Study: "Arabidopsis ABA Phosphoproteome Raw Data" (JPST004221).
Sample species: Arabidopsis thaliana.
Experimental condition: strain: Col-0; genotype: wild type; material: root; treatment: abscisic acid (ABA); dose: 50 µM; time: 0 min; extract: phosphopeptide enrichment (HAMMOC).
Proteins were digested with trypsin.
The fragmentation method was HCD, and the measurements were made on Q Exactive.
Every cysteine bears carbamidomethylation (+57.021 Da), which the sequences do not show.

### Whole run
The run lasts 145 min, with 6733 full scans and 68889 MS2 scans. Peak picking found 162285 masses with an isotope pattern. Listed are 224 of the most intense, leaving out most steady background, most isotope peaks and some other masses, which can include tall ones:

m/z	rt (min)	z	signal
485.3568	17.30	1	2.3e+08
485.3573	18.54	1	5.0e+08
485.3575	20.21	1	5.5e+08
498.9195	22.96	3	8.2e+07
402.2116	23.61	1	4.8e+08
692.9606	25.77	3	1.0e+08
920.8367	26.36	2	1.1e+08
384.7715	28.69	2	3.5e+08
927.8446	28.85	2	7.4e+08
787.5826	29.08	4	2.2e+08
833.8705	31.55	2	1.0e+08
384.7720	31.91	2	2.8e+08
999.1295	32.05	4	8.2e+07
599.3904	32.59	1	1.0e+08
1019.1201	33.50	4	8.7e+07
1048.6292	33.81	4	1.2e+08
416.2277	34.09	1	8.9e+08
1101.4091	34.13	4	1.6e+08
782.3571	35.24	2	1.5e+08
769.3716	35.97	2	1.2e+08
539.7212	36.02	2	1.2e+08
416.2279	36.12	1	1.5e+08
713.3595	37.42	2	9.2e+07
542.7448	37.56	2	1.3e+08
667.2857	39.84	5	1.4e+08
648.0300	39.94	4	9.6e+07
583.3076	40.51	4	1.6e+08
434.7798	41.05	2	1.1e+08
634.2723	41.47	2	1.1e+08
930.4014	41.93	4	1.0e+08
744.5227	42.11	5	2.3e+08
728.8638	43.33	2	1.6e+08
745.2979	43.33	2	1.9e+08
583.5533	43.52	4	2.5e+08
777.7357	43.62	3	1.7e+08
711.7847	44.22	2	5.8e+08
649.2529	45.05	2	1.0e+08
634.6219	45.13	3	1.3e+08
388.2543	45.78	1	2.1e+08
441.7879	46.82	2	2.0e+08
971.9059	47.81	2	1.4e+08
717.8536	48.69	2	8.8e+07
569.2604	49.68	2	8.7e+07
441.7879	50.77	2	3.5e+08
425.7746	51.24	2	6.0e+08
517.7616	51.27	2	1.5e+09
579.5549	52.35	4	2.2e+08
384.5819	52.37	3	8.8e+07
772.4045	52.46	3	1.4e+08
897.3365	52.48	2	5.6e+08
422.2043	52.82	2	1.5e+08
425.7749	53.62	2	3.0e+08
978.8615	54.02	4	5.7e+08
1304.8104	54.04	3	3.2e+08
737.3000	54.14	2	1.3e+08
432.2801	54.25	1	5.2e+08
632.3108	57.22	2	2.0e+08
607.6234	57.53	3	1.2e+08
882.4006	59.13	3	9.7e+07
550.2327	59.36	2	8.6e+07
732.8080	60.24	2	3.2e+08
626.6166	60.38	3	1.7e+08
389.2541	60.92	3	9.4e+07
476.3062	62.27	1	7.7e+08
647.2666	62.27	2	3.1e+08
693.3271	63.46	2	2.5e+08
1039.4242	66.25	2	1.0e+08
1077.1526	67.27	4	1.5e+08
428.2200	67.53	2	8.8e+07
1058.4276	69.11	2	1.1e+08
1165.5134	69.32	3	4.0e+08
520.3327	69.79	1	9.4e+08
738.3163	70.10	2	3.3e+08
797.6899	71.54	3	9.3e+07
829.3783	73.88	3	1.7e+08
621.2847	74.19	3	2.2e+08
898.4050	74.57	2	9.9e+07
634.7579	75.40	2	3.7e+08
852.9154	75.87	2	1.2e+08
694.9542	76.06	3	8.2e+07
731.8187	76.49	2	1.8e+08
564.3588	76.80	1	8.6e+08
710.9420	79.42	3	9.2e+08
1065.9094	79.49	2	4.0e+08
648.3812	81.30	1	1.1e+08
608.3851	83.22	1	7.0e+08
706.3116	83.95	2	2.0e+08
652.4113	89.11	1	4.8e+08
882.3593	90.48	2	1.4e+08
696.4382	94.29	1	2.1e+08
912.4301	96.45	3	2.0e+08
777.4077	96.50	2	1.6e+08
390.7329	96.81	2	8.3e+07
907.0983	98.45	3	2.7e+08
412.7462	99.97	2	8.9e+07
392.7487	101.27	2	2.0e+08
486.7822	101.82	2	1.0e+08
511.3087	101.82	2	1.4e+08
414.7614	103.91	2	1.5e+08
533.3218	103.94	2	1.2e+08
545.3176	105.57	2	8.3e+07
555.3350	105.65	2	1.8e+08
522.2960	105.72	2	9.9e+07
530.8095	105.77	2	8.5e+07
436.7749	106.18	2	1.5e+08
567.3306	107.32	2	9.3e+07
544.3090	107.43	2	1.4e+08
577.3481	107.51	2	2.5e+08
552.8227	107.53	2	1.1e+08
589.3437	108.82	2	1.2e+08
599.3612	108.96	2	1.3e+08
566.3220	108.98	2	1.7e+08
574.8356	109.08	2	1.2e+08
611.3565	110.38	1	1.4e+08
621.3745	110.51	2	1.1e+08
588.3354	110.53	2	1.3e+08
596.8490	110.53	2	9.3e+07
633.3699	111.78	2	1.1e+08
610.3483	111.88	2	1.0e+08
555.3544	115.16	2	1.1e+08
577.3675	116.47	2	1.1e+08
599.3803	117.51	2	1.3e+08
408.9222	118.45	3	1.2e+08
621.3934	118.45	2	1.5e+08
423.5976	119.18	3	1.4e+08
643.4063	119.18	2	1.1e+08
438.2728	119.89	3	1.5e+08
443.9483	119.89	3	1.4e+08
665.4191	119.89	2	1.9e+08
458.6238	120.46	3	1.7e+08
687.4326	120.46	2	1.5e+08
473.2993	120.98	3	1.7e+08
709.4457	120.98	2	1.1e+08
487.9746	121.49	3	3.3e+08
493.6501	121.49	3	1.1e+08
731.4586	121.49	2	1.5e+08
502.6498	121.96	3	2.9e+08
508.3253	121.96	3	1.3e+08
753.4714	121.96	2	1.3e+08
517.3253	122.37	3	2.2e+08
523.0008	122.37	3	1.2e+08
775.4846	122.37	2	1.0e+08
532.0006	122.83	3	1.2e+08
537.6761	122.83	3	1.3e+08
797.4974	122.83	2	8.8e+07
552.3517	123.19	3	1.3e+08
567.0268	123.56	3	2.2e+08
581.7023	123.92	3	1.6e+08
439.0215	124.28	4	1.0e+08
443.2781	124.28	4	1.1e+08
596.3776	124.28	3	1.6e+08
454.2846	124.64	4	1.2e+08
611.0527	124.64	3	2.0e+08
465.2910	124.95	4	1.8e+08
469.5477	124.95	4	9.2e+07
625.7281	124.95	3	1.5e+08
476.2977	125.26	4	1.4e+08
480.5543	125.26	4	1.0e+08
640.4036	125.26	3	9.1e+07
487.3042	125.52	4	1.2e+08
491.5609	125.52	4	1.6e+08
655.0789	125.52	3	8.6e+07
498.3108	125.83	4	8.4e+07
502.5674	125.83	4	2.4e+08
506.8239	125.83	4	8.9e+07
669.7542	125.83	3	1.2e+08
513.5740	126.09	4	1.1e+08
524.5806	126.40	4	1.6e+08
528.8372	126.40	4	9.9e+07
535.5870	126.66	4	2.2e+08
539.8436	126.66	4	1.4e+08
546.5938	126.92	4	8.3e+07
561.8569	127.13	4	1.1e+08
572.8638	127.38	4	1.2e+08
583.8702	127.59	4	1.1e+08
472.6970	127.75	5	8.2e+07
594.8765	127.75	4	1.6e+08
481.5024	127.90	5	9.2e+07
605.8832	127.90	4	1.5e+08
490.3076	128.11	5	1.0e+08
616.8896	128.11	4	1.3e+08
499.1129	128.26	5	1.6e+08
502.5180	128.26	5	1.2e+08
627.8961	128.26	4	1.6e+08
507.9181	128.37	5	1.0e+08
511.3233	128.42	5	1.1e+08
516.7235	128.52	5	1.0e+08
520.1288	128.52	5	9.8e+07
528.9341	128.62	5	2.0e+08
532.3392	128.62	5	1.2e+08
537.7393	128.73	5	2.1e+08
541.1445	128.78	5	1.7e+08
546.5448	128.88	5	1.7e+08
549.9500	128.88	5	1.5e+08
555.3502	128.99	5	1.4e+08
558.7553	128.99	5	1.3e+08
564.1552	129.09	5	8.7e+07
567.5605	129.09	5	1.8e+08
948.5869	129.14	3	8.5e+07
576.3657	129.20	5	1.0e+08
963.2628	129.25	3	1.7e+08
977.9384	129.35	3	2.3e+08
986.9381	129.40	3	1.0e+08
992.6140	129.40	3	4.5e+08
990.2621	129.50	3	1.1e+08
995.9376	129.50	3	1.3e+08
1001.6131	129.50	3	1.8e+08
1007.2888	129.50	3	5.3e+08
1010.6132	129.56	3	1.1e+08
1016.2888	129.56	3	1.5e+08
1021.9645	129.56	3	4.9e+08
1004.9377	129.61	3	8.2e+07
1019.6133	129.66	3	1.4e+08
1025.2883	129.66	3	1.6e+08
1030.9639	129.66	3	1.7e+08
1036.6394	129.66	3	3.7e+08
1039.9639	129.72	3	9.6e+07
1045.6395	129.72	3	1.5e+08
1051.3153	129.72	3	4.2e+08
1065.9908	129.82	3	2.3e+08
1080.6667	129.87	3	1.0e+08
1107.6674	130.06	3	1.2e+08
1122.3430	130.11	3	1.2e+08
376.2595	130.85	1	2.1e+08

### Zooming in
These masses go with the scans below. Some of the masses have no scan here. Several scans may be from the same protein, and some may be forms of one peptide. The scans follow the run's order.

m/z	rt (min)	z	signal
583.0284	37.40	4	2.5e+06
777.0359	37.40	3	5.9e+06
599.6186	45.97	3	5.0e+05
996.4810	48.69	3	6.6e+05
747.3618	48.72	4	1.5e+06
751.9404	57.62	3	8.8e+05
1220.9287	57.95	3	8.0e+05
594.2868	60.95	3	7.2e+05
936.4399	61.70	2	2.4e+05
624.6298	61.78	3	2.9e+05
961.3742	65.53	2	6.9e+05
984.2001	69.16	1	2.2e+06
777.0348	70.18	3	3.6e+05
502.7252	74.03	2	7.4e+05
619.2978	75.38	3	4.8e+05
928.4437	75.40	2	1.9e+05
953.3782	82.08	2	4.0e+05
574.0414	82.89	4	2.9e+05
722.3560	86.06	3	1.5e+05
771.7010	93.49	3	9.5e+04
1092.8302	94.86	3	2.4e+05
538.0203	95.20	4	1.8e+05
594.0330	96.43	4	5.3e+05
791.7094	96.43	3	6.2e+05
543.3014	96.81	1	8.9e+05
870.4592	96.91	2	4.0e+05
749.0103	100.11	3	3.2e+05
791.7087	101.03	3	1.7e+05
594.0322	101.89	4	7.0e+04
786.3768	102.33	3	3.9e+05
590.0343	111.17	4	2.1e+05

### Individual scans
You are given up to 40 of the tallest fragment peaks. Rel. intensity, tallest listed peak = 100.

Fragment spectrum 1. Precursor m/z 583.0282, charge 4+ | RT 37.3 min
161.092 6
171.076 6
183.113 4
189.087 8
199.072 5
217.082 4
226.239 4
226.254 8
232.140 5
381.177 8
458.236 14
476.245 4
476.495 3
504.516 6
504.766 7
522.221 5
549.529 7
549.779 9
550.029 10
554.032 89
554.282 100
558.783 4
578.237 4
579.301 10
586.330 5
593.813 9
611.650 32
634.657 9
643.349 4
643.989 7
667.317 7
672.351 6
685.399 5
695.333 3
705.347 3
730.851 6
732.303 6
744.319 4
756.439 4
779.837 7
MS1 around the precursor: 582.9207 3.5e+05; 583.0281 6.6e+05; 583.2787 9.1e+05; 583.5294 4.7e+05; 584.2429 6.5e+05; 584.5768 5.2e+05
Rank 1: ESLS(+79.97)PGQQHVSQNTAVKPEGR
How sure: 95%
Runners-up: ES(+79.97)LSPGQQHVSQNTAVKPEGR (5%)
The doubt is over which residue is modified.
Protein: C-terminal binding protein AN (AN, O23702)
Matched peaks (best match): {"232.14": "y2", "458.24": "y4", "586.33": "y5", "685.40": "y6", "756.44": "y7", "593.81": "y11(2+)", "643.35": "y12(2+)", "579.30": "y16(3+)", "611.65": "y17(3+)", "667.32": "y18(3+)", "217.08": "b2", "199.07": "b2-H2O", "189.09": "a2"}

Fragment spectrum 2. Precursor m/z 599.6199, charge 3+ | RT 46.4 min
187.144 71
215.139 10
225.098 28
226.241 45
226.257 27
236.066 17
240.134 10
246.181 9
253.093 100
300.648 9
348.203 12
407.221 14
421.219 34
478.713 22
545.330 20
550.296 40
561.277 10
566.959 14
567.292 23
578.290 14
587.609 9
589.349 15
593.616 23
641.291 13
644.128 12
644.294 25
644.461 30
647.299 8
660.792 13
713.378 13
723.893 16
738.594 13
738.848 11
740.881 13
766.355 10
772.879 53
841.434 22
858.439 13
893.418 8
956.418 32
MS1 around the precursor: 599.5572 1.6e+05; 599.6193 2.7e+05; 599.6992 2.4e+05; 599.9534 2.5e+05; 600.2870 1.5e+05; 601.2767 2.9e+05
Rank 1: DHPLHLQPM(+15.99)S(+79.97)PTTVK
How sure: 80%
Runners-up: something else (20%)
Protein: UDP-glucose 6-dehydrogenase 2 (UGD2, Q9LIA8) (or a close relative), if the peptide is right
Matched peaks: {"246.18": "y2", "545.33": "y5", "956.42": "y8", "478.71": "y8(2+)", "772.88": "y13(2+)", "561.28": "y14(3+)", "253.09": "b2", "300.65": "b5(2+)", "713.38": "b6", "841.43": "b7", "421.22": "b7(2+)", "858.44": "y8-H3PO4", "550.30": "y10-H3PO4(2+)", "723.89": "y13-H3PO4(2+)", "740.88": "y13-CH4SO(2+)", "225.10": "a2", "566.96": "precursor-H3PO4(3+)", "578.29": "precursor-CH4SO(3+)", "593.62": "precursor-H2O(3+)", "348.20": "HPL internal", "589.35": "PLHLQ internal", "567.29": "precursor-H3PO4(3+)+i"}

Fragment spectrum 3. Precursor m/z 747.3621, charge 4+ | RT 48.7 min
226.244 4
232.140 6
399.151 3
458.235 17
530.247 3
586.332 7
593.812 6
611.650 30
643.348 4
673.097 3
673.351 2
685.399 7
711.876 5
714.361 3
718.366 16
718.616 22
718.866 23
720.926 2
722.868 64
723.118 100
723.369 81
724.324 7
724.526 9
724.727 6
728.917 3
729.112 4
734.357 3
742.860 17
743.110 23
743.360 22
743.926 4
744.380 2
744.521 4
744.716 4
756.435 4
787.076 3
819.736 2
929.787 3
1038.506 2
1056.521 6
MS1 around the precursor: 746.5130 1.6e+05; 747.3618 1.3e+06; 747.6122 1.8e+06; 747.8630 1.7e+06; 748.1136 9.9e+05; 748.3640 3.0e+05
Against scan 1, the neutral mass is about 657.34 Da heavier. The peaks in common include that scan's y2, y4, y5, y6, y7, y11(2+), y12(2+) and y17(3+).
Rank 1: EASELKESLS(+79.97)PGQQHVSQNTAVKPEGR
How sure: 70%
Runners-up: EASELKES(+79.97)LSPGQQHVSQNTAVKPEGR (20%); something else (10%)
The doubt is over which residue is modified.
Protein: C-terminal binding protein AN (AN, O23702)
Matched peaks (best match): {"232.14": "y2", "458.24": "y4", "586.33": "y5", "685.40": "y6", "756.44": "y7", "593.81": "y11(2+)", "643.35": "y12(2+)", "711.88": "y13(2+)", "611.65": "y17(3+)", "819.74": "y22(3+)", "530.25": "b5", "399.15": "b4-H2O", "1056.52": "b10-H3PO4", "722.87": "precursor-H3PO4(4+)", "742.86": "precursor-H2O(4+)", "743.11": "precursor-NH3(4+)", "723.12": "precursor-H3PO4(4+)+i", "723.37": "precursor-H3PO4(4+)+2i", "743.36": "precursor-NH3(4+)+i"}

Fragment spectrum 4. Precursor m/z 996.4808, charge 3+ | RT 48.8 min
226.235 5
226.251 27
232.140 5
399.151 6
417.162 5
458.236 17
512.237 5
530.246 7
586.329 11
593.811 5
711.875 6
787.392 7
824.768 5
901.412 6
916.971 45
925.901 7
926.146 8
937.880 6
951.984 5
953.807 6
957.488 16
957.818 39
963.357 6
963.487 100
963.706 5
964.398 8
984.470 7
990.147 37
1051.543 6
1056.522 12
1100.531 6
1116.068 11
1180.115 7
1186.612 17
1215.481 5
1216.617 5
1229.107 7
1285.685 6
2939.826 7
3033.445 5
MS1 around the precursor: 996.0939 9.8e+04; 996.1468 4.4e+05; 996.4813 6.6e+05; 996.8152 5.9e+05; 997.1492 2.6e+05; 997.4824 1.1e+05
Rank 1: EASELKESLS(+79.97)PGQQHVSQNTAVKPEGR isolated at M+1
How sure: 70%
Runners-up: EASELKES(+79.97)LSPGQQHVSQNTAVKPEGR isolated at M+1 (20%)
The doubt is over which residue is modified.
Protein: C-terminal binding protein AN (AN, O23702)
Matched peaks (best match): {"232.14": "y2", "458.24": "y4", "586.33": "y5", "1186.61": "y11", "593.81": "y11(2+)", "1285.69": "y12", "711.88": "y13(2+)", "916.97": "y17(2+)", "1100.53": "y20(2+)", "1229.11": "y22(2+)", "417.16": "b4", "530.25": "b5", "1051.54": "y20-H3PO4(2+)", "1116.07": "y21-H3PO4(2+)", "1180.12": "y22-H3PO4(2+)", "399.15": "b4-H2O", "512.24": "b5-H2O", "1056.52": "b10-H3PO4", "963.49": "precursor-H3PO4(3+)", "990.15": "precursor-H2O(3+)"}

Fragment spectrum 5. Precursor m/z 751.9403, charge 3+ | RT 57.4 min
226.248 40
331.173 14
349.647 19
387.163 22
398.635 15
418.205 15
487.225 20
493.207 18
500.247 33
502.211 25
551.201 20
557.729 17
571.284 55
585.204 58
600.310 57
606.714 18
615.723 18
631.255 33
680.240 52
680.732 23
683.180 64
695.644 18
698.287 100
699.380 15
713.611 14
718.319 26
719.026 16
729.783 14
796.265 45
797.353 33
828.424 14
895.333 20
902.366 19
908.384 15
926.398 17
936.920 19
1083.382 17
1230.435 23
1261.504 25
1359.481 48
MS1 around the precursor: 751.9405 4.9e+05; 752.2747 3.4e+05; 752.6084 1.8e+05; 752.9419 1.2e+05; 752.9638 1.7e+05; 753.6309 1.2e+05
Rank 1: RDDIAM(+15.99)S(+79.97)DTEEVLS(+79.97)SSS(+79.97)R
How sure: 40%
Runners-up: RDDIAM(+15.99)S(+79.97)DTEEVLS(+79.97)SS(+79.97)SR (30%); RDDIAM(+15.99)S(+79.97)DTEEVLSS(+79.97)SS(+79.97)R (10%); RDDIAM(+15.99)S(+79.97)DTEEVLSS(+79.97)S(+79.97)SR (10%)
The doubt is over which residue is modified.
Protein: C-terminal binding protein AN (AN, O23702)
Matched peaks (best match): {"683.18": "y5", "796.27": "y6", "398.64": "y6(2+)", "895.33": "y7", "387.16": "b3", "500.25": "b4", "571.28": "b5", "718.32": "b6", "551.20": "b9(2+)", "1230.44": "b10", "615.72": "b10(2+)", "1359.48": "b11", "680.24": "b11(2+)", "729.78": "b12(2+)", "331.17": "y3-H3PO4", "418.21": "y4-H3PO4", "585.20": "y5-H3PO4", "698.29": "y6-H3PO4", "349.65": "y6-H3PO4(2+)", "797.35": "y7-H3PO4", "926.40": "y8-H3PO4", "902.37": "b8-H3PO4", "1083.38": "b9-H2O", "502.21": "b9-H3PO4(2+)", "606.71": "b10-H2O(2+)", "1261.50": "b11-H3PO4", "631.26": "b11-H3PO4(2+)"}

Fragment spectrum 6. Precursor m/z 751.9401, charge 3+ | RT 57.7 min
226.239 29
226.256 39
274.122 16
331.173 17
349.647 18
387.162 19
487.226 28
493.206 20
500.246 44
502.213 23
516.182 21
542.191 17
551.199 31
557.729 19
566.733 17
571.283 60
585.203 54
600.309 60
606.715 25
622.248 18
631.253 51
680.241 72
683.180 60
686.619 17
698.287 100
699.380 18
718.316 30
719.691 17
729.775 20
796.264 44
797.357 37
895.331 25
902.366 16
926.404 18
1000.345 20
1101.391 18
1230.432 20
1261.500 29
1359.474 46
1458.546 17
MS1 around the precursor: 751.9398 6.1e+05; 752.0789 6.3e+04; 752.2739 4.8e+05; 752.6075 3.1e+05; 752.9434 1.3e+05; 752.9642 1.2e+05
Rank 1: RDDIAM(+15.99)S(+79.97)DTEEVLS(+79.97)SSS(+79.97)R
How sure: 35%
Runners-up: RDDIAM(+15.99)S(+79.97)DTEEVLSS(+79.97)SS(+79.97)R (20%); RDDIAM(+15.99)S(+79.97)DTEEVLSS(+79.97)S(+79.97)SR (20%); RDDIAM(+15.99)S(+79.97)DTEEVLS(+79.97)SS(+79.97)SR (15%)
The doubt is over which residue is modified.
Protein: C-terminal binding protein AN (AN, O23702)
Matched peaks (best match): {"516.18": "y4", "683.18": "y5", "796.26": "y6", "895.33": "y7", "387.16": "b3", "500.25": "b4", "571.28": "b5", "718.32": "b6", "1000.35": "b8", "1101.39": "b9", "551.20": "b9(2+)", "1230.43": "b10", "1359.47": "b11", "680.24": "b11(2+)", "1458.55": "b12", "729.78": "b12(2+)", "331.17": "y3-H3PO4", "585.20": "y5-H3PO4", "698.29": "y6-H3PO4", "349.65": "y6-H3PO4(2+)", "797.36": "y7-H3PO4", "926.40": "y8-H3PO4", "902.37": "b8-H3PO4", "502.21": "b9-H3PO4(2+)", "542.19": "b9-H2O(2+)", "566.73": "b10-H3PO4(2+)", "606.72": "b10-H2O(2+)", "1261.50": "b11-H3PO4", "631.25": "b11-H3PO4(2+)"}

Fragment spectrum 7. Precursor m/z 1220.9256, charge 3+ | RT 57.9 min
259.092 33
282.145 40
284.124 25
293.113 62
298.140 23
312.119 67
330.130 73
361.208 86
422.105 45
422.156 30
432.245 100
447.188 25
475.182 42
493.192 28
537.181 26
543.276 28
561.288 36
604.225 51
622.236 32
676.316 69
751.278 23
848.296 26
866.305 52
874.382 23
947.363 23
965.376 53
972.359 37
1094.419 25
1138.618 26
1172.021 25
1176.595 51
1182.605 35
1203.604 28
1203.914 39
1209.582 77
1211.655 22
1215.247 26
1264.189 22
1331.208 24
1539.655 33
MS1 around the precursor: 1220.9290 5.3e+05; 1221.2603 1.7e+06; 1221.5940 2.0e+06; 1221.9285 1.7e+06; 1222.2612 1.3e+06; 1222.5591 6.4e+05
Rank 1: unknown

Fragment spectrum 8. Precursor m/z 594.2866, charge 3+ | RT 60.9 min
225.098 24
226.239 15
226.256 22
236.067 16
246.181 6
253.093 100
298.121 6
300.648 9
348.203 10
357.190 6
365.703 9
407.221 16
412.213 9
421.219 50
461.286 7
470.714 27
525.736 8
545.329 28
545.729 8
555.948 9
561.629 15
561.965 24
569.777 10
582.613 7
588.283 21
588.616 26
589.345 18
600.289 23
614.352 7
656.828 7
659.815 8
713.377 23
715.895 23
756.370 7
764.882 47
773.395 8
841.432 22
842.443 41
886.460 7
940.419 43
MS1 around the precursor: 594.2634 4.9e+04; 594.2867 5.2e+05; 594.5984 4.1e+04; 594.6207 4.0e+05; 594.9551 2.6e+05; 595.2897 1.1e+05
Rank 1: DHPLHLQPMS(+79.97)PTTVK
How sure: 99%
Protein: UDP-glucose 6-dehydrogenase 2 (UGD2, Q9LIA8) (or a close relative)
Matched peaks: {"246.18": "y2", "545.33": "y5", "940.42": "y8", "470.71": "y8(2+)", "659.82": "y11(2+)", "764.88": "y13(2+)", "555.95": "y14(3+)", "253.09": "b2", "600.29": "b5", "300.65": "b5(2+)", "713.38": "b6", "357.19": "b6(2+)", "841.43": "b7", "421.22": "b7(2+)", "614.35": "y6-H3PO4", "842.44": "y8-H3PO4", "525.74": "y9-H2O(2+)", "715.90": "y13-H3PO4(2+)", "756.37": "y13-NH3(2+)", "412.21": "b7-H2O(2+)", "569.78": "b10-H3PO4(2+)", "225.10": "a2", "561.63": "precursor-H3PO4(3+)", "588.28": "precursor-H2O(3+)", "588.62": "precursor-NH3(3+)", "348.20": "HPL internal", "461.29": "PLHL internal", "589.35": "PLHLQ internal", "561.97": "precursor-H3PO4(3+)+i"}

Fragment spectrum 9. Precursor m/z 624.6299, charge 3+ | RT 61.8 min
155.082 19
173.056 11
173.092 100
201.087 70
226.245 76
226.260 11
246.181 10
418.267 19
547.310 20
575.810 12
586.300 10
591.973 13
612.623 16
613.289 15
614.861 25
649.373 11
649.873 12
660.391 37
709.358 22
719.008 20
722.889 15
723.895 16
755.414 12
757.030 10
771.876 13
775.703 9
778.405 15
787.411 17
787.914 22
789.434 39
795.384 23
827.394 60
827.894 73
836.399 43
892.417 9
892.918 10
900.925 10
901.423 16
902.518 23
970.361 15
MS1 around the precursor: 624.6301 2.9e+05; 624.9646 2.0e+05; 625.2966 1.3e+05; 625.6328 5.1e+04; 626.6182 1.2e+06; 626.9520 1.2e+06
Rank 1: AEEM(+15.99)S(+79.97)PTKIEIETAVK
How sure: 99%
Protein: Tubulin-folding cofactor D (TFCD, Q8L5R3)
Matched peaks: {"246.18": "y2", "418.27": "y4", "547.31": "y5", "660.39": "y6", "789.43": "y7", "902.52": "y8", "614.86": "y11(2+)", "771.88": "y13(2+)", "836.40": "y14(2+)", "900.93": "y15(2+)", "201.09": "b2", "970.36": "b8", "649.37": "y12-H3PO4(2+)", "722.89": "y13-H3PO4(2+)", "787.41": "y14-H3PO4(2+)", "827.39": "y14-H2O(2+)", "827.89": "y14-NH3(2+)", "173.09": "a2", "591.97": "precursor-H3PO4(3+)", "649.87": "y12-H3PO4(2+)+i", "787.91": "y14-H3PO4(2+)+i", "901.42": "y15(2+)+i"}

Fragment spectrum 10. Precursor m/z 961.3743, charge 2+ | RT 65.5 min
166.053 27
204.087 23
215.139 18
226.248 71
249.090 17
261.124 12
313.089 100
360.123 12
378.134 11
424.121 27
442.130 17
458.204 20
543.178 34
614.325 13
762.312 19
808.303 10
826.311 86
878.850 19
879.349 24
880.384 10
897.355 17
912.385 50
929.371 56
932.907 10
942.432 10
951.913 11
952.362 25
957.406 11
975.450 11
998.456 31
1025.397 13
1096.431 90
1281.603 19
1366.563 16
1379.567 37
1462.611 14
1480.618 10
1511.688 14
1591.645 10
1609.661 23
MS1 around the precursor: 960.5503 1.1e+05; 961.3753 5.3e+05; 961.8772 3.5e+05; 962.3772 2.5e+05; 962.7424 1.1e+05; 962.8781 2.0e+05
Rank 1: YPAGS(+79.97)PKDEAPWTEM(+15.99)M(+15.99)
How sure: 99%
Protein: UPF0496 protein At2g18630 (At2g18630, Q56XQ0)
Matched peaks: {"166.05": "y1", "313.09": "y2", "442.13": "y3", "543.18": "y4", "826.31": "y6", "897.36": "y7", "1366.56": "y11", "261.12": "b2", "1025.40": "b9", "1096.43": "b10", "1379.57": "b12", "1480.62": "b13", "1609.66": "b14", "878.85": "b15(2+)", "249.09": "y2-CH4SO", "378.13": "y3-CH4SO", "424.12": "y3-H2O", "762.31": "y6-CH4SO", "808.30": "y6-H2O", "458.20": "b5-H3PO4", "998.46": "b10-H3PO4", "1462.61": "b13-H2O", "1511.69": "b14-H3PO4", "1591.65": "b14-H2O", "912.39": "precursor-H3PO4(2+)", "929.37": "precursor-CH4SO(2+)", "952.36": "precursor-H2O(2+)", "879.35": "b15(2+)+i"}

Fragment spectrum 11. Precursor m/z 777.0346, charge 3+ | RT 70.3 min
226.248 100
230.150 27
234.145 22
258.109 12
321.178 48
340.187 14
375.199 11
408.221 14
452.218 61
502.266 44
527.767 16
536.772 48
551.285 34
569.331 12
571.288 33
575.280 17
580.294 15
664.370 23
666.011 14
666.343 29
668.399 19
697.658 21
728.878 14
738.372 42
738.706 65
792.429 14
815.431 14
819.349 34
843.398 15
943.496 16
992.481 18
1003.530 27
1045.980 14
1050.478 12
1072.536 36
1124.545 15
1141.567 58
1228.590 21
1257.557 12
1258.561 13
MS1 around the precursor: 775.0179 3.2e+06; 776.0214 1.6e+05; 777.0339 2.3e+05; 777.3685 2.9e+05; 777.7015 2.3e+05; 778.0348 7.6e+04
Rank 1: KTPLEVM(+15.99)QESS(+79.97)PNQLVMSSK
How sure: 75%
Runners-up: KTPLEVM(+15.99)QES(+79.97)SPNQLVMSSK (25%)
The doubt is over which residue is modified.
Protein: C-terminal binding protein AN (AN, O23702)
Matched peaks (best match): {"234.15": "y2", "321.18": "y3", "452.22": "y4", "551.29": "y5", "664.37": "y6", "792.43": "y7", "1003.53": "y9", "502.27": "y9(2+)", "1257.56": "y11", "1050.48": "y18(2+)", "230.15": "b2", "569.33": "b5", "668.40": "b6", "815.43": "b7", "408.22": "b7(2+)", "943.50": "b8", "1072.54": "b9", "536.77": "b9(2+)", "580.29": "b10(2+)", "527.77": "b9-H2O(2+)", "1141.57": "b10-H2O", "571.29": "b10-H2O(2+)", "1228.59": "b11-H3PO4", "258.11": "QE internal", "340.19": "PLE internal", "1258.56": "y11+i"}

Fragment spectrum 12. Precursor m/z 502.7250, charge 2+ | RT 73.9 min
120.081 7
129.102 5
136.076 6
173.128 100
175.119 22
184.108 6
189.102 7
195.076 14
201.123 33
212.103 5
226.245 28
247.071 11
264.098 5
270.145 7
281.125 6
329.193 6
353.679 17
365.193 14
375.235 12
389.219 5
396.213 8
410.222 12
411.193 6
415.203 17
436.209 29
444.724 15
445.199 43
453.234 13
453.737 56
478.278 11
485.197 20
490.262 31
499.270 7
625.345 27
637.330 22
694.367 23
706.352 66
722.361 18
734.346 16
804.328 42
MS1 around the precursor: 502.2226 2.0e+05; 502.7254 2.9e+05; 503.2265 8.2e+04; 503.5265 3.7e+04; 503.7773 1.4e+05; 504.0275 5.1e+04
Rank 1: SLS(+79.97)FDSLR
How sure: 99%
Protein: UPF0496 protein At2g18630 (At2g18630, Q56XQ0)
Matched peaks: {"175.12": "y1", "375.24": "y3", "490.26": "y4", "637.33": "y5", "804.33": "y6", "201.12": "b2", "706.35": "y6-H3PO4", "353.68": "y6-H3PO4(2+)", "410.22": "y7-H3PO4(2+)", "270.15": "b3-H3PO4", "173.13": "a2", "453.74": "precursor-H3PO4(2+)", "120.08": "imm. F"}

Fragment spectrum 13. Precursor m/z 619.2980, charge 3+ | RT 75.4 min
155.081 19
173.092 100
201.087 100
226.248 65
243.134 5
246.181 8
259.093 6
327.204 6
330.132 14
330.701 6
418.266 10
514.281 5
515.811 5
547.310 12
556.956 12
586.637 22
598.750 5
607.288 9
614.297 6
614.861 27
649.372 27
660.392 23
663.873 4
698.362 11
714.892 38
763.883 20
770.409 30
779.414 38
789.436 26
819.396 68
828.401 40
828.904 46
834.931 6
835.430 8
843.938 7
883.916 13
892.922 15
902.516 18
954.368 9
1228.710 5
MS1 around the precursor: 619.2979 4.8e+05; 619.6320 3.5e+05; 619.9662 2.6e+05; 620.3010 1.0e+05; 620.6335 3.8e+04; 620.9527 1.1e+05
Relative to scan 9, the neutral mass is about 16.00 Da lighter. The peaks in common include scan 9's b2, y2, y4, y5, y6, y7, y8 and y11(2+). Shifted by that mass, divided by the ion's charge: that scan's b8 to 954.37, y13(2+) to 763.88, y14(2+) to 828.40, y15(2+) to 892.92.
Rank 1: AEEMS(+79.97)PTKIEIETAVK
How sure: 99%
Protein: Tubulin-folding cofactor D (TFCD, Q8L5R3)
Matched peaks: {"246.18": "y2", "418.27": "y4", "547.31": "y5", "660.39": "y6", "330.70": "y6(2+)", "789.44": "y7", "902.52": "y8", "515.81": "y9(2+)", "1228.71": "y11", "614.86": "y11(2+)", "698.36": "y12(2+)", "763.88": "y13(2+)", "828.40": "y14(2+)", "892.92": "y15(2+)", "201.09": "b2", "330.13": "b3", "954.37": "b8", "598.75": "b10(2+)", "649.37": "y12-H3PO4(2+)", "714.89": "y13-H3PO4(2+)", "779.41": "y14-H3PO4(2+)", "819.40": "y14-H2O(2+)", "843.94": "y15-H3PO4(2+)", "883.92": "y15-H2O(2+)", "173.09": "a2", "586.64": "precursor-H3PO4(3+)", "243.13": "IE internal", "259.09": "EE internal", "327.20": "PTK internal", "828.90": "y14(2+)+i"}

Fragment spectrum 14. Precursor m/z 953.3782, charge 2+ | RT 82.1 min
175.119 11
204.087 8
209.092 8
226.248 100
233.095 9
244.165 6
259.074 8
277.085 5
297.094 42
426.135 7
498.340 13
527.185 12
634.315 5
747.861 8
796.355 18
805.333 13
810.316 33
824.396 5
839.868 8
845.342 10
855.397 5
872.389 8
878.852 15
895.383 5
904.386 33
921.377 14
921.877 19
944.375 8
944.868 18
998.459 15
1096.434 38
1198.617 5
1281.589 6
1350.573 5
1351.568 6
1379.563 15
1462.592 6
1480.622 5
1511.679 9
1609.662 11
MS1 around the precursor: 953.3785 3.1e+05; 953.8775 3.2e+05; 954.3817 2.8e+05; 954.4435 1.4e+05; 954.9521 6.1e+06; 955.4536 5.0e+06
Against scan 10, the neutral mass is about 15.99 Da lighter. The peaks in common include that scan's b10, b12, b13, b14 and b15(2+). Moved by the same mass: scan 10's y2 to 297.09, y3 to 426.14, y4 to 527.19, y6 to 810.32, y11 to 1350.57.
Rank 1: YPAGS(+79.97)PKDEAPWTEM(+15.99)M
How sure: 85%
Runners-up: something else (15%)
Protein: UPF0496 protein At2g18630 (At2g18630, Q56XQ0)
Matched peaks: {"297.09": "y2", "426.14": "y3", "527.19": "y4", "810.32": "y6", "1350.57": "y11", "1096.43": "b10", "1379.56": "b12", "1480.62": "b13", "1609.66": "b14", "805.33": "b14(2+)", "878.85": "b15(2+)", "233.10": "y2-CH4SO", "998.46": "b10-H3PO4", "1281.59": "b12-H3PO4", "1511.68": "b14-H3PO4", "1351.57": "a12", "904.39": "precursor-H3PO4(2+)", "921.38": "precursor-CH4SO(2+)", "944.38": "precursor-H2O(2+)", "944.87": "precursor-NH3(2+)", "259.07": "EM(+15.99)-H2O internal", "277.09": "EM(+15.99) internal", "921.88": "precursor-CH4SO(2+)+i"}

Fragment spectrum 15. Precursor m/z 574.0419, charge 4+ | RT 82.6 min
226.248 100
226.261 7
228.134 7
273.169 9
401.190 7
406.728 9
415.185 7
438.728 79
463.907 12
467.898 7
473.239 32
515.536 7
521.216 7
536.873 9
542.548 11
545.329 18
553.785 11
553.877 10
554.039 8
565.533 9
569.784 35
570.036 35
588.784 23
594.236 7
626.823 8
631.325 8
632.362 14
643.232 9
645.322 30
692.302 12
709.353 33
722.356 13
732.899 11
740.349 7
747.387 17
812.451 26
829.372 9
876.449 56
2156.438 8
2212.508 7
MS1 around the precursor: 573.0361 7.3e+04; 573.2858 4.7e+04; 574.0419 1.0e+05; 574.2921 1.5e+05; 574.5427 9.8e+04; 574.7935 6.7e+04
Rank 1: KFDWDHPLHLQPM(+15.99)SPTTVK
How sure: 90%
Protein: UDP-glucose 6-dehydrogenase 2 (UGD2, Q9LIA8) (or a close relative)
Matched peaks: {"545.33": "y5", "273.17": "y5(2+)", "632.36": "y6", "876.45": "y8", "438.73": "y8(2+)", "732.90": "y13(2+)", "722.36": "y18(3+)", "692.30": "b5", "415.19": "b6(2+)", "588.78": "b9(2+)", "645.32": "b10(2+)", "709.35": "b11(2+)", "473.24": "b11(3+)", "812.45": "y8-CH4SO", "406.73": "y8-CH4SO(2+)", "569.78": "precursor-NH3(4+)", "570.04": "precursor-NH3(4+)+i"}

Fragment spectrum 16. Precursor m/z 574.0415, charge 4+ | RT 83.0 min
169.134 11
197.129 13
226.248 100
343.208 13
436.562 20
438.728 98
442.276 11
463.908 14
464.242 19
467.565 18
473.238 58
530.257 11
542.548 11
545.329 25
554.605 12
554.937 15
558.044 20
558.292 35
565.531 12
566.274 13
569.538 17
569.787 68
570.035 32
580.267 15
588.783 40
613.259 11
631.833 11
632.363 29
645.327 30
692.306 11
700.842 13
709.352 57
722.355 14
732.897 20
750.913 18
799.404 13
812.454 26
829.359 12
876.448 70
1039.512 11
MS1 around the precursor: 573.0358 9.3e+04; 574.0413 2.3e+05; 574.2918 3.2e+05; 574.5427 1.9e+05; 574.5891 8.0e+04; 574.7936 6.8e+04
The same precursor as scan 15 and at about the same time. The peaks in common include scan 15's b11(2+), b11(3+), y5, y6, y8, y8(2+), y13(2+) and y18(3+).
Rank 1: KFDWDHPLHLQPM(+15.99)SPTTVK
How sure: 99%
Protein: UDP-glucose 6-dehydrogenase 2 (UGD2, Q9LIA8) (or a close relative)
Matched peaks: {"545.33": "y5", "632.36": "y6", "876.45": "y8", "438.73": "y8(2+)", "732.90": "y13(2+)", "722.36": "y18(3+)", "692.31": "b5", "829.36": "b6", "588.78": "b9(2+)", "645.33": "b10(2+)", "709.35": "b11(2+)", "473.24": "b11(3+)", "554.61": "b13(3+)", "812.45": "y8-CH4SO", "580.27": "b9-NH3(2+)", "700.84": "b11-NH3(2+)", "558.04": "precursor-CH4SO(4+)", "569.54": "precursor-H2O(4+)", "569.79": "precursor-NH3(4+)", "554.94": "b13(3+)+i", "558.29": "precursor-CH4SO(4+)+i", "570.04": "precursor-NH3(4+)+i"}

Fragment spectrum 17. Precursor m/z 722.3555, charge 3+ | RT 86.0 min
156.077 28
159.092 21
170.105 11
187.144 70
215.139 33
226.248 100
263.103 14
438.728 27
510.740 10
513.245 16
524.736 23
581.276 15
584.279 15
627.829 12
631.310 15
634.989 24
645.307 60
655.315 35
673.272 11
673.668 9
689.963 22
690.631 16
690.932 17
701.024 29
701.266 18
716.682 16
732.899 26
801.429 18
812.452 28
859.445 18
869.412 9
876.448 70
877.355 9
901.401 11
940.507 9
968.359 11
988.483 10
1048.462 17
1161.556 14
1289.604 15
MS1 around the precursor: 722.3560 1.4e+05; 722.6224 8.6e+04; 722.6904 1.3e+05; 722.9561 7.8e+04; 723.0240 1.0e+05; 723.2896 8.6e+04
Against scan 16, this peptide measures about 128.09 Da lighter. Shared peaks include that scan's y8, y8(2+) and y13(2+). Shifted by that mass, divided by the ion's charge: that scan's b6 to 701.27 (b5 here), b9(2+) to 524.74 (b8(2+) here), b10(2+) to 581.28 (b9(2+) here), b11(2+) to 645.31 (b10(2+) here).
Rank 1: FDWDHPLHLQPM(+15.99)SPTTVK
How sure: 90%
Protein: UDP-glucose 6-dehydrogenase 2 (UGD2, Q9LIA8) (or a close relative)
Matched peaks: {"876.45": "y8", "438.73": "y8(2+)", "627.83": "y11(2+)", "732.90": "y13(2+)", "801.43": "y14(2+)", "634.99": "y16(3+)", "263.10": "b2", "701.27": "b5", "1048.46": "b8", "524.74": "b8(2+)", "1161.56": "b9", "581.28": "b9(2+)", "1289.60": "b10", "645.31": "b10(2+)", "812.45": "y8-CH4SO", "940.51": "y9-CH4SO", "901.40": "b15-NH3(2+)", "673.27": "a5", "701.02": "precursor-CH4SO(3+)", "716.68": "precursor-NH3(3+)", "159.09": "imm. W"}

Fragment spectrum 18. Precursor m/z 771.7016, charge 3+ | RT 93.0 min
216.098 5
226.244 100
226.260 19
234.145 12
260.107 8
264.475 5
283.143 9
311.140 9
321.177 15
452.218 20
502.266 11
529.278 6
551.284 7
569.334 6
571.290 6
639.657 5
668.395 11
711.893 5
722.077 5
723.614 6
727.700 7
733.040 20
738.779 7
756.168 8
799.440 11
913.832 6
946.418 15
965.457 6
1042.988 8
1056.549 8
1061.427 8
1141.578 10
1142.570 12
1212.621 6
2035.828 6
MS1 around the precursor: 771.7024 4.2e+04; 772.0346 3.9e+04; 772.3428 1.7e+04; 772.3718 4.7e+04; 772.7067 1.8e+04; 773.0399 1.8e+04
Rank 1: KTPLEVMQESS(+79.97)PNQLVMSSK
How sure: 70%
Runners-up: KTPLEVMQES(+79.97)SPNQLVMSSK (20%)
The doubt is over which residue is modified.
Protein: C-terminal binding protein AN (AN, O23702)
Matched peaks (best match): {"234.15": "y2", "321.18": "y3", "452.22": "y4", "551.28": "y5", "502.27": "y9(2+)", "569.33": "b5", "668.40": "b6", "799.44": "b7", "1056.55": "b9"}

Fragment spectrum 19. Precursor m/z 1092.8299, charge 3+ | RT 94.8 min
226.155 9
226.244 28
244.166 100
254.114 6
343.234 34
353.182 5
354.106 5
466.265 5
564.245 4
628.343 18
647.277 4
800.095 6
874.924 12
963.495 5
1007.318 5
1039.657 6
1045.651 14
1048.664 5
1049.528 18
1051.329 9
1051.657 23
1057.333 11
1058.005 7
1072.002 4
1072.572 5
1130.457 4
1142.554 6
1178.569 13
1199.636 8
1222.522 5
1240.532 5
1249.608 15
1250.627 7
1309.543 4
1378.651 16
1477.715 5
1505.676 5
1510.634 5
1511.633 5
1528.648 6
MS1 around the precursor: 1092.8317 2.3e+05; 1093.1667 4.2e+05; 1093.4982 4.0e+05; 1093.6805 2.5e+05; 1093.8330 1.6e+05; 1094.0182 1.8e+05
Rank 1: SVS(+79.97)PLTNCSTLSSNPSSVEAESNNDYIVPK
How sure: 75%
Runners-up: S(+79.97)VSPLTNCSTLSSNPSSVEAESNNDYIVPK (15%)
The doubt is over which residue is modified.
Protein: VIN3-like protein 2 (VIL2, Q9SUM4)
Matched peaks (best match): {"244.17": "y2", "343.23": "y3", "1049.53": "y9", "1178.57": "y10", "1249.61": "y11", "1378.65": "y12", "1477.72": "y13", "874.92": "y16(2+)", "354.11": "b3", "564.25": "b5", "1240.53": "b11", "1528.65": "b14", "226.16": "y2-H2O", "353.18": "b4-H3PO4", "466.27": "b5-H3PO4", "647.28": "b6-H2O", "1142.55": "b11-H3PO4", "1222.52": "b11-H2O", "1309.54": "b12-H2O", "1510.63": "b14-H2O", "1511.63": "b14-H2O+i"}

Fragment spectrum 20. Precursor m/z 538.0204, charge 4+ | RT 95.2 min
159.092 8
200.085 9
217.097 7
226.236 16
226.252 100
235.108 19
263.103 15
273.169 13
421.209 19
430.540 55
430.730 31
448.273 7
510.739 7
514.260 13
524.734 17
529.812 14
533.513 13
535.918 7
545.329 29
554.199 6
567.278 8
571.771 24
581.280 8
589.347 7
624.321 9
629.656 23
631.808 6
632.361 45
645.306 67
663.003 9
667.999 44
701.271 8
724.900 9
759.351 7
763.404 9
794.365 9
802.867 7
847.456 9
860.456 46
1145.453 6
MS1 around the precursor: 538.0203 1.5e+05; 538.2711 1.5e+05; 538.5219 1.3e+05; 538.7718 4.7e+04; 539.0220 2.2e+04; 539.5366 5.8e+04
Relative to scan 17, the neutral mass is about 15.99 Da lighter. The peaks in common include that scan's b2, b5, b8(2+), b9(2+) and b10(2+). Moved by the same mass, divided by the ion's charge: that scan's y8 to 860.46, y8(2+) to 430.73, y13(2+) to 724.90, y16(3+) to 629.66.
Rank 1: FDWDHPLHLQPMSPTTVK
How sure: 99%
Protein: UDP-glucose 6-dehydrogenase 2 (UGD2, Q9LIA8) (or a close relative)
Matched peaks: {"448.27": "y4", "545.33": "y5", "273.17": "y5(2+)", "632.36": "y6", "763.40": "y7", "860.46": "y8", "430.73": "y8(2+)", "724.90": "y13(2+)", "629.66": "y16(3+)", "668.00": "y17(3+)", "263.10": "b2", "701.27": "b5", "524.73": "b8(2+)", "581.28": "b9(2+)", "645.31": "b10(2+)", "430.54": "b10(3+)", "759.35": "b12(2+)", "802.87": "b13(2+)", "794.37": "b13-NH3(2+)", "235.11": "a2", "533.51": "precursor-H2O(4+)", "554.20": "DWDH internal", "589.35": "PLHLQ internal", "159.09": "imm. W"}

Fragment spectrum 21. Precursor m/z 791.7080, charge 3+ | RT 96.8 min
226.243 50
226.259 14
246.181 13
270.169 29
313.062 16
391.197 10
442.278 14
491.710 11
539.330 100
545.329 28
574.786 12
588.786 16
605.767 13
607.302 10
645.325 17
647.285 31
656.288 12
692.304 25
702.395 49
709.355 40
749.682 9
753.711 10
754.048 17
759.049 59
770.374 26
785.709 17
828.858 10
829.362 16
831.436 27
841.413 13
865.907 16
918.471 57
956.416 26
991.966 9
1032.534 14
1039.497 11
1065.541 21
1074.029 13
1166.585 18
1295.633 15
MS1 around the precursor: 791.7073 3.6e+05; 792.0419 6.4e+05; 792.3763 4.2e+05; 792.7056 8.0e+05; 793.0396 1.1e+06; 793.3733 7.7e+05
Against scan 15, the neutral mass is about 79.96 Da heavier. Shared peaks include scan 15's b5, b9(2+), b10(2+), b11(2+) and y5. Shifted by that mass: scan 15's y8 to 956.42.
Rank 1: KFDWDHPLHLQPM(+15.99)S(+79.97)PTTVK
How sure: 99%
Protein: UDP-glucose 6-dehydrogenase 2 (UGD2, Q9LIA8) (or a close relative)
Matched peaks: {"246.18": "y2", "545.33": "y5", "956.42": "y8", "841.41": "y14(2+)", "991.97": "y16(2+)", "391.20": "b3", "692.30": "b5", "829.36": "b6", "1039.50": "b8", "588.79": "b9(2+)", "645.33": "b10(2+)", "709.36": "b11(2+)", "1074.03": "y18-H3PO4(2+)", "865.91": "b14-H3PO4(2+)", "759.05": "precursor-H3PO4(3+)", "770.37": "precursor-CH4SO(3+)", "785.71": "precursor-H2O(3+)"}

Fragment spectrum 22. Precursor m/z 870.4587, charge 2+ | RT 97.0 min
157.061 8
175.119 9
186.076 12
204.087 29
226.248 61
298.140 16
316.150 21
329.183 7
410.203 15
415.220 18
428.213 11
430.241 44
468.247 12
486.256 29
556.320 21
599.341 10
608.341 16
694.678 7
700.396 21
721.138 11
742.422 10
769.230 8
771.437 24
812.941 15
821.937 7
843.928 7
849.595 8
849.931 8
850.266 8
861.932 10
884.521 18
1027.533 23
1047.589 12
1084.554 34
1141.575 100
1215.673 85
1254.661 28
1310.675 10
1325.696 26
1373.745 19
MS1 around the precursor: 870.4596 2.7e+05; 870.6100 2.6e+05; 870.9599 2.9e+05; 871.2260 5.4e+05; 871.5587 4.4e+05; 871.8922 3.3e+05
Rank 1: DSIVAIGGPTWNVPTGR
How sure: 99%
Protein: Peroxidase 39 (PER39, Q9SUT2)
Matched peaks: {"175.12": "y1", "430.24": "y4", "1027.53": "y9", "1084.55": "y10", "1141.58": "y11", "1254.66": "y12", "1325.70": "y13", "812.94": "y16(2+)", "316.15": "b3", "415.22": "b4", "486.26": "b5", "599.34": "b6", "1310.68": "b13", "298.14": "b3-H2O", "468.25": "b5-H2O"}

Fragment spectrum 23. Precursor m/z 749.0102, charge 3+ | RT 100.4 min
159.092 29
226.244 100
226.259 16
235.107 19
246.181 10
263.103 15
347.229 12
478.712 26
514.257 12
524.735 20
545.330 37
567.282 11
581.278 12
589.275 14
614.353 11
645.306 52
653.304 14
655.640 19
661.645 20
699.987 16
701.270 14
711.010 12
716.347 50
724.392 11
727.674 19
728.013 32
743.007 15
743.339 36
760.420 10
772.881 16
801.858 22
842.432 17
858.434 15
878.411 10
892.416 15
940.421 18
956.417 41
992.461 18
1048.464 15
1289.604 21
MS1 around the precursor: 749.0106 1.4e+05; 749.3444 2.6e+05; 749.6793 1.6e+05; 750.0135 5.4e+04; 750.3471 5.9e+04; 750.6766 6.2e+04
Compared with scan 17, this peptide measures about 79.96 Da heavier. Shared peaks include that scan's b2, b5, b8, b8(2+), b9(2+), b10 and b10(2+). Moved by the same mass, divided by the ion's charge: that scan's y8 to 956.42, y8(2+) to 478.71, y13(2+) to 772.88, y16(3+) to 661.65.
Rank 1: FDWDHPLHLQPM(+15.99)S(+79.97)PTTVK
How sure: 99%
Protein: UDP-glucose 6-dehydrogenase 2 (UGD2, Q9LIA8) (or a close relative)
Matched peaks: {"246.18": "y2", "347.23": "y3", "545.33": "y5", "956.42": "y8", "478.71": "y8(2+)", "772.88": "y13(2+)", "661.65": "y16(3+)", "699.99": "y17(3+)", "263.10": "b2", "701.27": "b5", "1048.46": "b8", "524.74": "b8(2+)", "581.28": "b9(2+)", "1289.60": "b10", "645.31": "b10(2+)", "614.35": "y6-H3PO4", "858.43": "y8-H3PO4", "892.42": "y8-CH4SO", "801.86": "b13-H3PO4(2+)", "235.11": "a2", "716.35": "precursor-H3PO4(3+)", "727.67": "precursor-CH4SO(3+)", "743.01": "precursor-H2O(3+)", "743.34": "precursor-NH3(3+)", "159.09": "imm. W", "728.01": "precursor-CH4SO(3+)+i"}

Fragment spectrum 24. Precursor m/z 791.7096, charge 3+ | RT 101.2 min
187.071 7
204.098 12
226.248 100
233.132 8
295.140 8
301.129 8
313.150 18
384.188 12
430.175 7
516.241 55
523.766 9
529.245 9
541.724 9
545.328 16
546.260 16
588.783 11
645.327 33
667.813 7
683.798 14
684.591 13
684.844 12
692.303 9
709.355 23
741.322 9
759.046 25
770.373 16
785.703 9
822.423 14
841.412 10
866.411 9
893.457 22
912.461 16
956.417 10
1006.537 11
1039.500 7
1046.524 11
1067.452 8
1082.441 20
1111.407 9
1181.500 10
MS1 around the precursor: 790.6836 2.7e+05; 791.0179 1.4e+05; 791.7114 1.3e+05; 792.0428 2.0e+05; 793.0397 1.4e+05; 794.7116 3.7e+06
The same precursor as scan 21, but 4 min later. Recurring here: scan 21's b5, b8, b9(2+), b10(2+), b11(2+), y5, y8 and y14(2+).
Rank 1: KFDWDHPLHLQPM(+15.99)S(+79.97)PTTVK
How sure: 90%
Protein: UDP-glucose 6-dehydrogenase 2 (UGD2, Q9LIA8) (or a close relative)
Matched peaks: {"545.33": "y5", "956.42": "y8", "667.81": "y11(2+)", "841.41": "y14(2+)", "692.30": "b5", "1039.50": "b8", "588.78": "b9(2+)", "645.33": "b10(2+)", "709.36": "b11(2+)", "1067.45": "y9-NH3", "759.05": "precursor-H3PO4(3+)", "770.37": "precursor-CH4SO(3+)", "785.70": "precursor-H2O(3+)"}

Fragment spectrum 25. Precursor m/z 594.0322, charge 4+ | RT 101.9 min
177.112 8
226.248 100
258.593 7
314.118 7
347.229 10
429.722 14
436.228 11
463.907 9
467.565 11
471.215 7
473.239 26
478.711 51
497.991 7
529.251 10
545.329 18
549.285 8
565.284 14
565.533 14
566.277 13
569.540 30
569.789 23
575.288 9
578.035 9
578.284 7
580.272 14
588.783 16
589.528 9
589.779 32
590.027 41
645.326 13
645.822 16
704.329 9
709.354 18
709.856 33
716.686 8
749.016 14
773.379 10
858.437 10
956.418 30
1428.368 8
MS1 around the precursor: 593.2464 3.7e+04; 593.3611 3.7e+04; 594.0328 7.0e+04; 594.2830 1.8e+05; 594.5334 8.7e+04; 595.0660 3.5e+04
The same neutral mass as scan 21, at another charge, but 5 min later. Shared peaks include that scan's b9(2+), b10(2+), b11(2+), y5 and y8.
Rank 1: KFDWDHPLHLQPM(+15.99)S(+79.97)PTTVK
How sure: 90%
Protein: UDP-glucose 6-dehydrogenase 2 (UGD2, Q9LIA8) (or a close relative)
Matched peaks: {"347.23": "y3", "545.33": "y5", "956.42": "y8", "478.71": "y8(2+)", "749.02": "y18(3+)", "588.78": "b9(2+)", "645.33": "b10(2+)", "709.35": "b11(2+)", "473.24": "b11(3+)", "858.44": "y8-H3PO4", "429.72": "y8-H3PO4(2+)", "580.27": "b9-NH3(2+)", "569.54": "precursor-H3PO4(4+)", "578.04": "precursor-CH4SO(4+)", "589.53": "precursor-H2O(4+)", "589.78": "precursor-NH3(4+)", "569.79": "precursor-H3PO4(4+)+i", "578.28": "precursor-CH4SO(4+)+i", "590.03": "precursor-NH3(4+)+i", "645.82": "b10(2+)+i"}

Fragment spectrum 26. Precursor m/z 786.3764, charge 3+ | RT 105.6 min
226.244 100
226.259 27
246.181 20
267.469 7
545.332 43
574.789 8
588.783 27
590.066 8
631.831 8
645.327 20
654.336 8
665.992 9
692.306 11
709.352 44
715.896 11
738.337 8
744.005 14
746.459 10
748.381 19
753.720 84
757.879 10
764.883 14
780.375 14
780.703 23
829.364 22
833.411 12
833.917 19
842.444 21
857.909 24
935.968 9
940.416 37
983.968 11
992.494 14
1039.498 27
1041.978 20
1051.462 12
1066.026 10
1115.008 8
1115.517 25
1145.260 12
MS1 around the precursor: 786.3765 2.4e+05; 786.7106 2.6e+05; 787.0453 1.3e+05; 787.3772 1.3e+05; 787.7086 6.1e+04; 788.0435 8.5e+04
Relative to scan 25, the neutral mass is about 15.99 Da lighter. Recurring here: that scan's b9(2+), b10(2+), b11(2+) and y5. Moved by the same mass: scan 25's y8 to 940.42.
Rank 1: KFDWDHPLHLQPMS(+79.97)PTTVK
How sure: 99%
Protein: UDP-glucose 6-dehydrogenase 2 (UGD2, Q9LIA8) (or a close relative)
Matched peaks: {"246.18": "y2", "545.33": "y5", "940.42": "y8", "764.88": "y13(2+)", "833.41": "y14(2+)", "983.97": "y16(2+)", "1115.01": "y18(2+)", "692.31": "b5", "829.36": "b6", "1039.50": "b8", "588.78": "b9(2+)", "645.33": "b10(2+)", "709.35": "b11(2+)", "757.88": "b12(2+)", "842.44": "y8-H3PO4", "1051.46": "y9-NH3", "715.90": "y13-H3PO4(2+)", "992.49": "y17-H3PO4(2+)", "1066.03": "y18-H3PO4(2+)", "857.91": "b14-H3PO4(2+)", "753.72": "precursor-H3PO4(3+)", "780.38": "precursor-H2O(3+)", "780.70": "precursor-NH3(3+)", "833.92": "y14(2+)+i"}

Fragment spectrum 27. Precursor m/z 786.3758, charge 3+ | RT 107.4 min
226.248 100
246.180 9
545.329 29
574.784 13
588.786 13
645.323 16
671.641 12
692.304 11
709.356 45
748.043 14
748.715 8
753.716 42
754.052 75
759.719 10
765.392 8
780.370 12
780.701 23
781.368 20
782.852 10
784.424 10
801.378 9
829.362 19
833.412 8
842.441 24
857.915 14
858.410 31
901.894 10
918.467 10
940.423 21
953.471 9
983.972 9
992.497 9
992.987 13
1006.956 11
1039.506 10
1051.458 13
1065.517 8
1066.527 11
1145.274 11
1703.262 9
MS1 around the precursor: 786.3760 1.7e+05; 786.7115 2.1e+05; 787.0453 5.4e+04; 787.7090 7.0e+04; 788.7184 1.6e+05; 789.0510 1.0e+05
The same precursor as scan 26, but 2 min later. Shared peaks include that scan's b9(2+), b10(2+), b11(2+), y2, y5, y8, y14(2+) and y16(2+).
Rank 1: KFDWDHPLHLQPMS(+79.97)PTTVK
How sure: 99%
Protein: UDP-glucose 6-dehydrogenase 2 (UGD2, Q9LIA8) (or a close relative)
Matched peaks: {"246.18": "y2", "545.33": "y5", "940.42": "y8", "833.41": "y14(2+)", "983.97": "y16(2+)", "692.30": "b5", "829.36": "b6", "1039.51": "b8", "588.79": "b9(2+)", "645.32": "b10(2+)", "709.36": "b11(2+)", "842.44": "y8-H3PO4", "1051.46": "y9-NH3", "784.42": "y14-H3PO4(2+)", "992.50": "y17-H3PO4(2+)", "857.92": "b14-H3PO4(2+)", "753.72": "precursor-H3PO4(3+)", "780.37": "precursor-H2O(3+)", "780.70": "precursor-NH3(3+)", "754.05": "precursor-H3PO4(3+)+i"}

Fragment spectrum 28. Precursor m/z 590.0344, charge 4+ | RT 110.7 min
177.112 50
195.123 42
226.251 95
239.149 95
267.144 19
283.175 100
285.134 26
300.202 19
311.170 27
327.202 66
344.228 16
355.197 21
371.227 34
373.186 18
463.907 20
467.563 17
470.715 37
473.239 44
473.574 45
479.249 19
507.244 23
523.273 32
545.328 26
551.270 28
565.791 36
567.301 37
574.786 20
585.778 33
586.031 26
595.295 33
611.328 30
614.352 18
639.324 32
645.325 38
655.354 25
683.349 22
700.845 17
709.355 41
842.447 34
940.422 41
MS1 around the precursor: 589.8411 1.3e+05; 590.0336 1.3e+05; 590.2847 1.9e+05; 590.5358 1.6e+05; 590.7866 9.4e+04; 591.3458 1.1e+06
Same neutral mass as scan 26, at another charge, but 5 min later. The peaks in common include that scan's b10(2+), b11(2+), y5 and y8.
Rank 1: KFDWDHPLHLQPMS(+79.97)PTTVK
How sure: 60%
Runners-up: something else (40%)
Protein: UDP-glucose 6-dehydrogenase 2 (UGD2, Q9LIA8) (or a close relative), if the peptide is right
Matched peaks: {"545.33": "y5", "940.42": "y8", "470.72": "y8(2+)", "645.33": "b10(2+)", "709.36": "b11(2+)", "473.24": "b11(3+)", "614.35": "y6-H3PO4", "842.45": "y8-H3PO4", "373.19": "b3-H2O", "700.85": "b11-NH3(2+)", "585.78": "precursor-NH3(4+)", "473.57": "b11(3+)+i", "586.03": "precursor-NH3(4+)+i"}

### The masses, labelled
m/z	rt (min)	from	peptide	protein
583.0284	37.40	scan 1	ESLS(+79.97)PGQQHVSQNTAVKPEGR (site uncertain)	AN
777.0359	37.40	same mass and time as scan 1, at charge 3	ESLS(+79.97)PGQQHVSQNTAVKPEGR (site uncertain)	AN
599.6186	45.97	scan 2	DHPLHLQPM(+15.99)S(+79.97)PTTVK (uncertain)	UGD2 (or a close relative), if the peptide is right
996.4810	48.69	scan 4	EASELKESLS(+79.97)PGQQHVSQNTAVKPEGR isolated at M+1 (site uncertain)	AN
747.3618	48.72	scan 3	EASELKESLS(+79.97)PGQQHVSQNTAVKPEGR (site uncertain)	AN
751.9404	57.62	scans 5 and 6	RDDIAM(+15.99)S(+79.97)DTEEVLS(+79.97)SSS(+79.97)R (site uncertain)	AN
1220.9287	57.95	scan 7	unknown	-
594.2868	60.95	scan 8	DHPLHLQPMS(+79.97)PTTVK	UGD2 (or a close relative)
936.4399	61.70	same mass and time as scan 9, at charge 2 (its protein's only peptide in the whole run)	AEEM(+15.99)S(+79.97)PTKIEIETAVK	TFCD (rests on one peptide)
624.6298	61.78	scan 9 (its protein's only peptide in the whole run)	AEEM(+15.99)S(+79.97)PTKIEIETAVK	TFCD (rests on one peptide)
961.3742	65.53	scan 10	YPAGS(+79.97)PKDEAPWTEM(+15.99)M(+15.99)	At2g18630
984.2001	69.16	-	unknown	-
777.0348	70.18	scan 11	KTPLEVM(+15.99)QESS(+79.97)PNQLVMSSK (site uncertain)	AN
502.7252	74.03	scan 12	SLS(+79.97)FDSLR	At2g18630
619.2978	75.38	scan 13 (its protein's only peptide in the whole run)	AEEMS(+79.97)PTKIEIETAVK	TFCD (rests on one peptide)
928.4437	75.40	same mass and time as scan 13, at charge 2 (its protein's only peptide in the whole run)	AEEMS(+79.97)PTKIEIETAVK	TFCD (rests on one peptide)
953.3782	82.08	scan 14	YPAGS(+79.97)PKDEAPWTEM(+15.99)M	At2g18630
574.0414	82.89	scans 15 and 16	KFDWDHPLHLQPM(+15.99)SPTTVK	UGD2 (or a close relative)
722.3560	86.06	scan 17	FDWDHPLHLQPM(+15.99)SPTTVK	UGD2 (or a close relative)
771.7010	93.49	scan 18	KTPLEVMQESS(+79.97)PNQLVMSSK (site uncertain)	AN
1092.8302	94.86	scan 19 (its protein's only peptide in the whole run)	SVS(+79.97)PLTNCSTLSSNPSSVEAESNNDYIVPK (site uncertain)	VIL2 (rests on one peptide)
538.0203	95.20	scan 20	FDWDHPLHLQPMSPTTVK	UGD2 (or a close relative)
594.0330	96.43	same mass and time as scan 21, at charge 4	KFDWDHPLHLQPM(+15.99)S(+79.97)PTTVK	UGD2 (or a close relative)
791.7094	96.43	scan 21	KFDWDHPLHLQPM(+15.99)S(+79.97)PTTVK	UGD2 (or a close relative)
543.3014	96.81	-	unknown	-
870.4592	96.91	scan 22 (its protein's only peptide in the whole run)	DSIVAIGGPTWNVPTGR	PER39 (rests on one peptide)
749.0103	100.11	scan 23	FDWDHPLHLQPM(+15.99)S(+79.97)PTTVK	UGD2 (or a close relative)
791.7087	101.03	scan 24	KFDWDHPLHLQPM(+15.99)S(+79.97)PTTVK	UGD2 (or a close relative)
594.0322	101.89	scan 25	KFDWDHPLHLQPM(+15.99)S(+79.97)PTTVK	UGD2 (or a close relative)
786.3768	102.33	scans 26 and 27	KFDWDHPLHLQPMS(+79.97)PTTVK	UGD2 (or a close relative)
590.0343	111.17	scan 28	KFDWDHPLHLQPMS(+79.97)PTTVK (uncertain)	UGD2 (or a close relative), if the peptide is right

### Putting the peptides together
- Scans 1, 3, 4, 5, 6, 11 and 18: 4 peptides of C-terminal binding protein AN (AN, O23702). These scans cover residues 389-415, 450-467 and 478-497 of its 636 residues.
- Scans 8, 15, 16, 17, 20, 21, 23, 24, 25, 26 and 27: 3 peptides of UDP-glucose 6-dehydrogenase 2 (UGD2, Q9LIA8). These scans cover residues 380-398 of its 480 residues. Each could also come from a close relative. Scans 2 and 28 may belong here too.
- Scans 10, 12 and 14: 2 peptides of UPF0496 protein At2g18630 (At2g18630, Q56XQ0). These scans cover residues 73-80 and 378-393 of its 393 residues.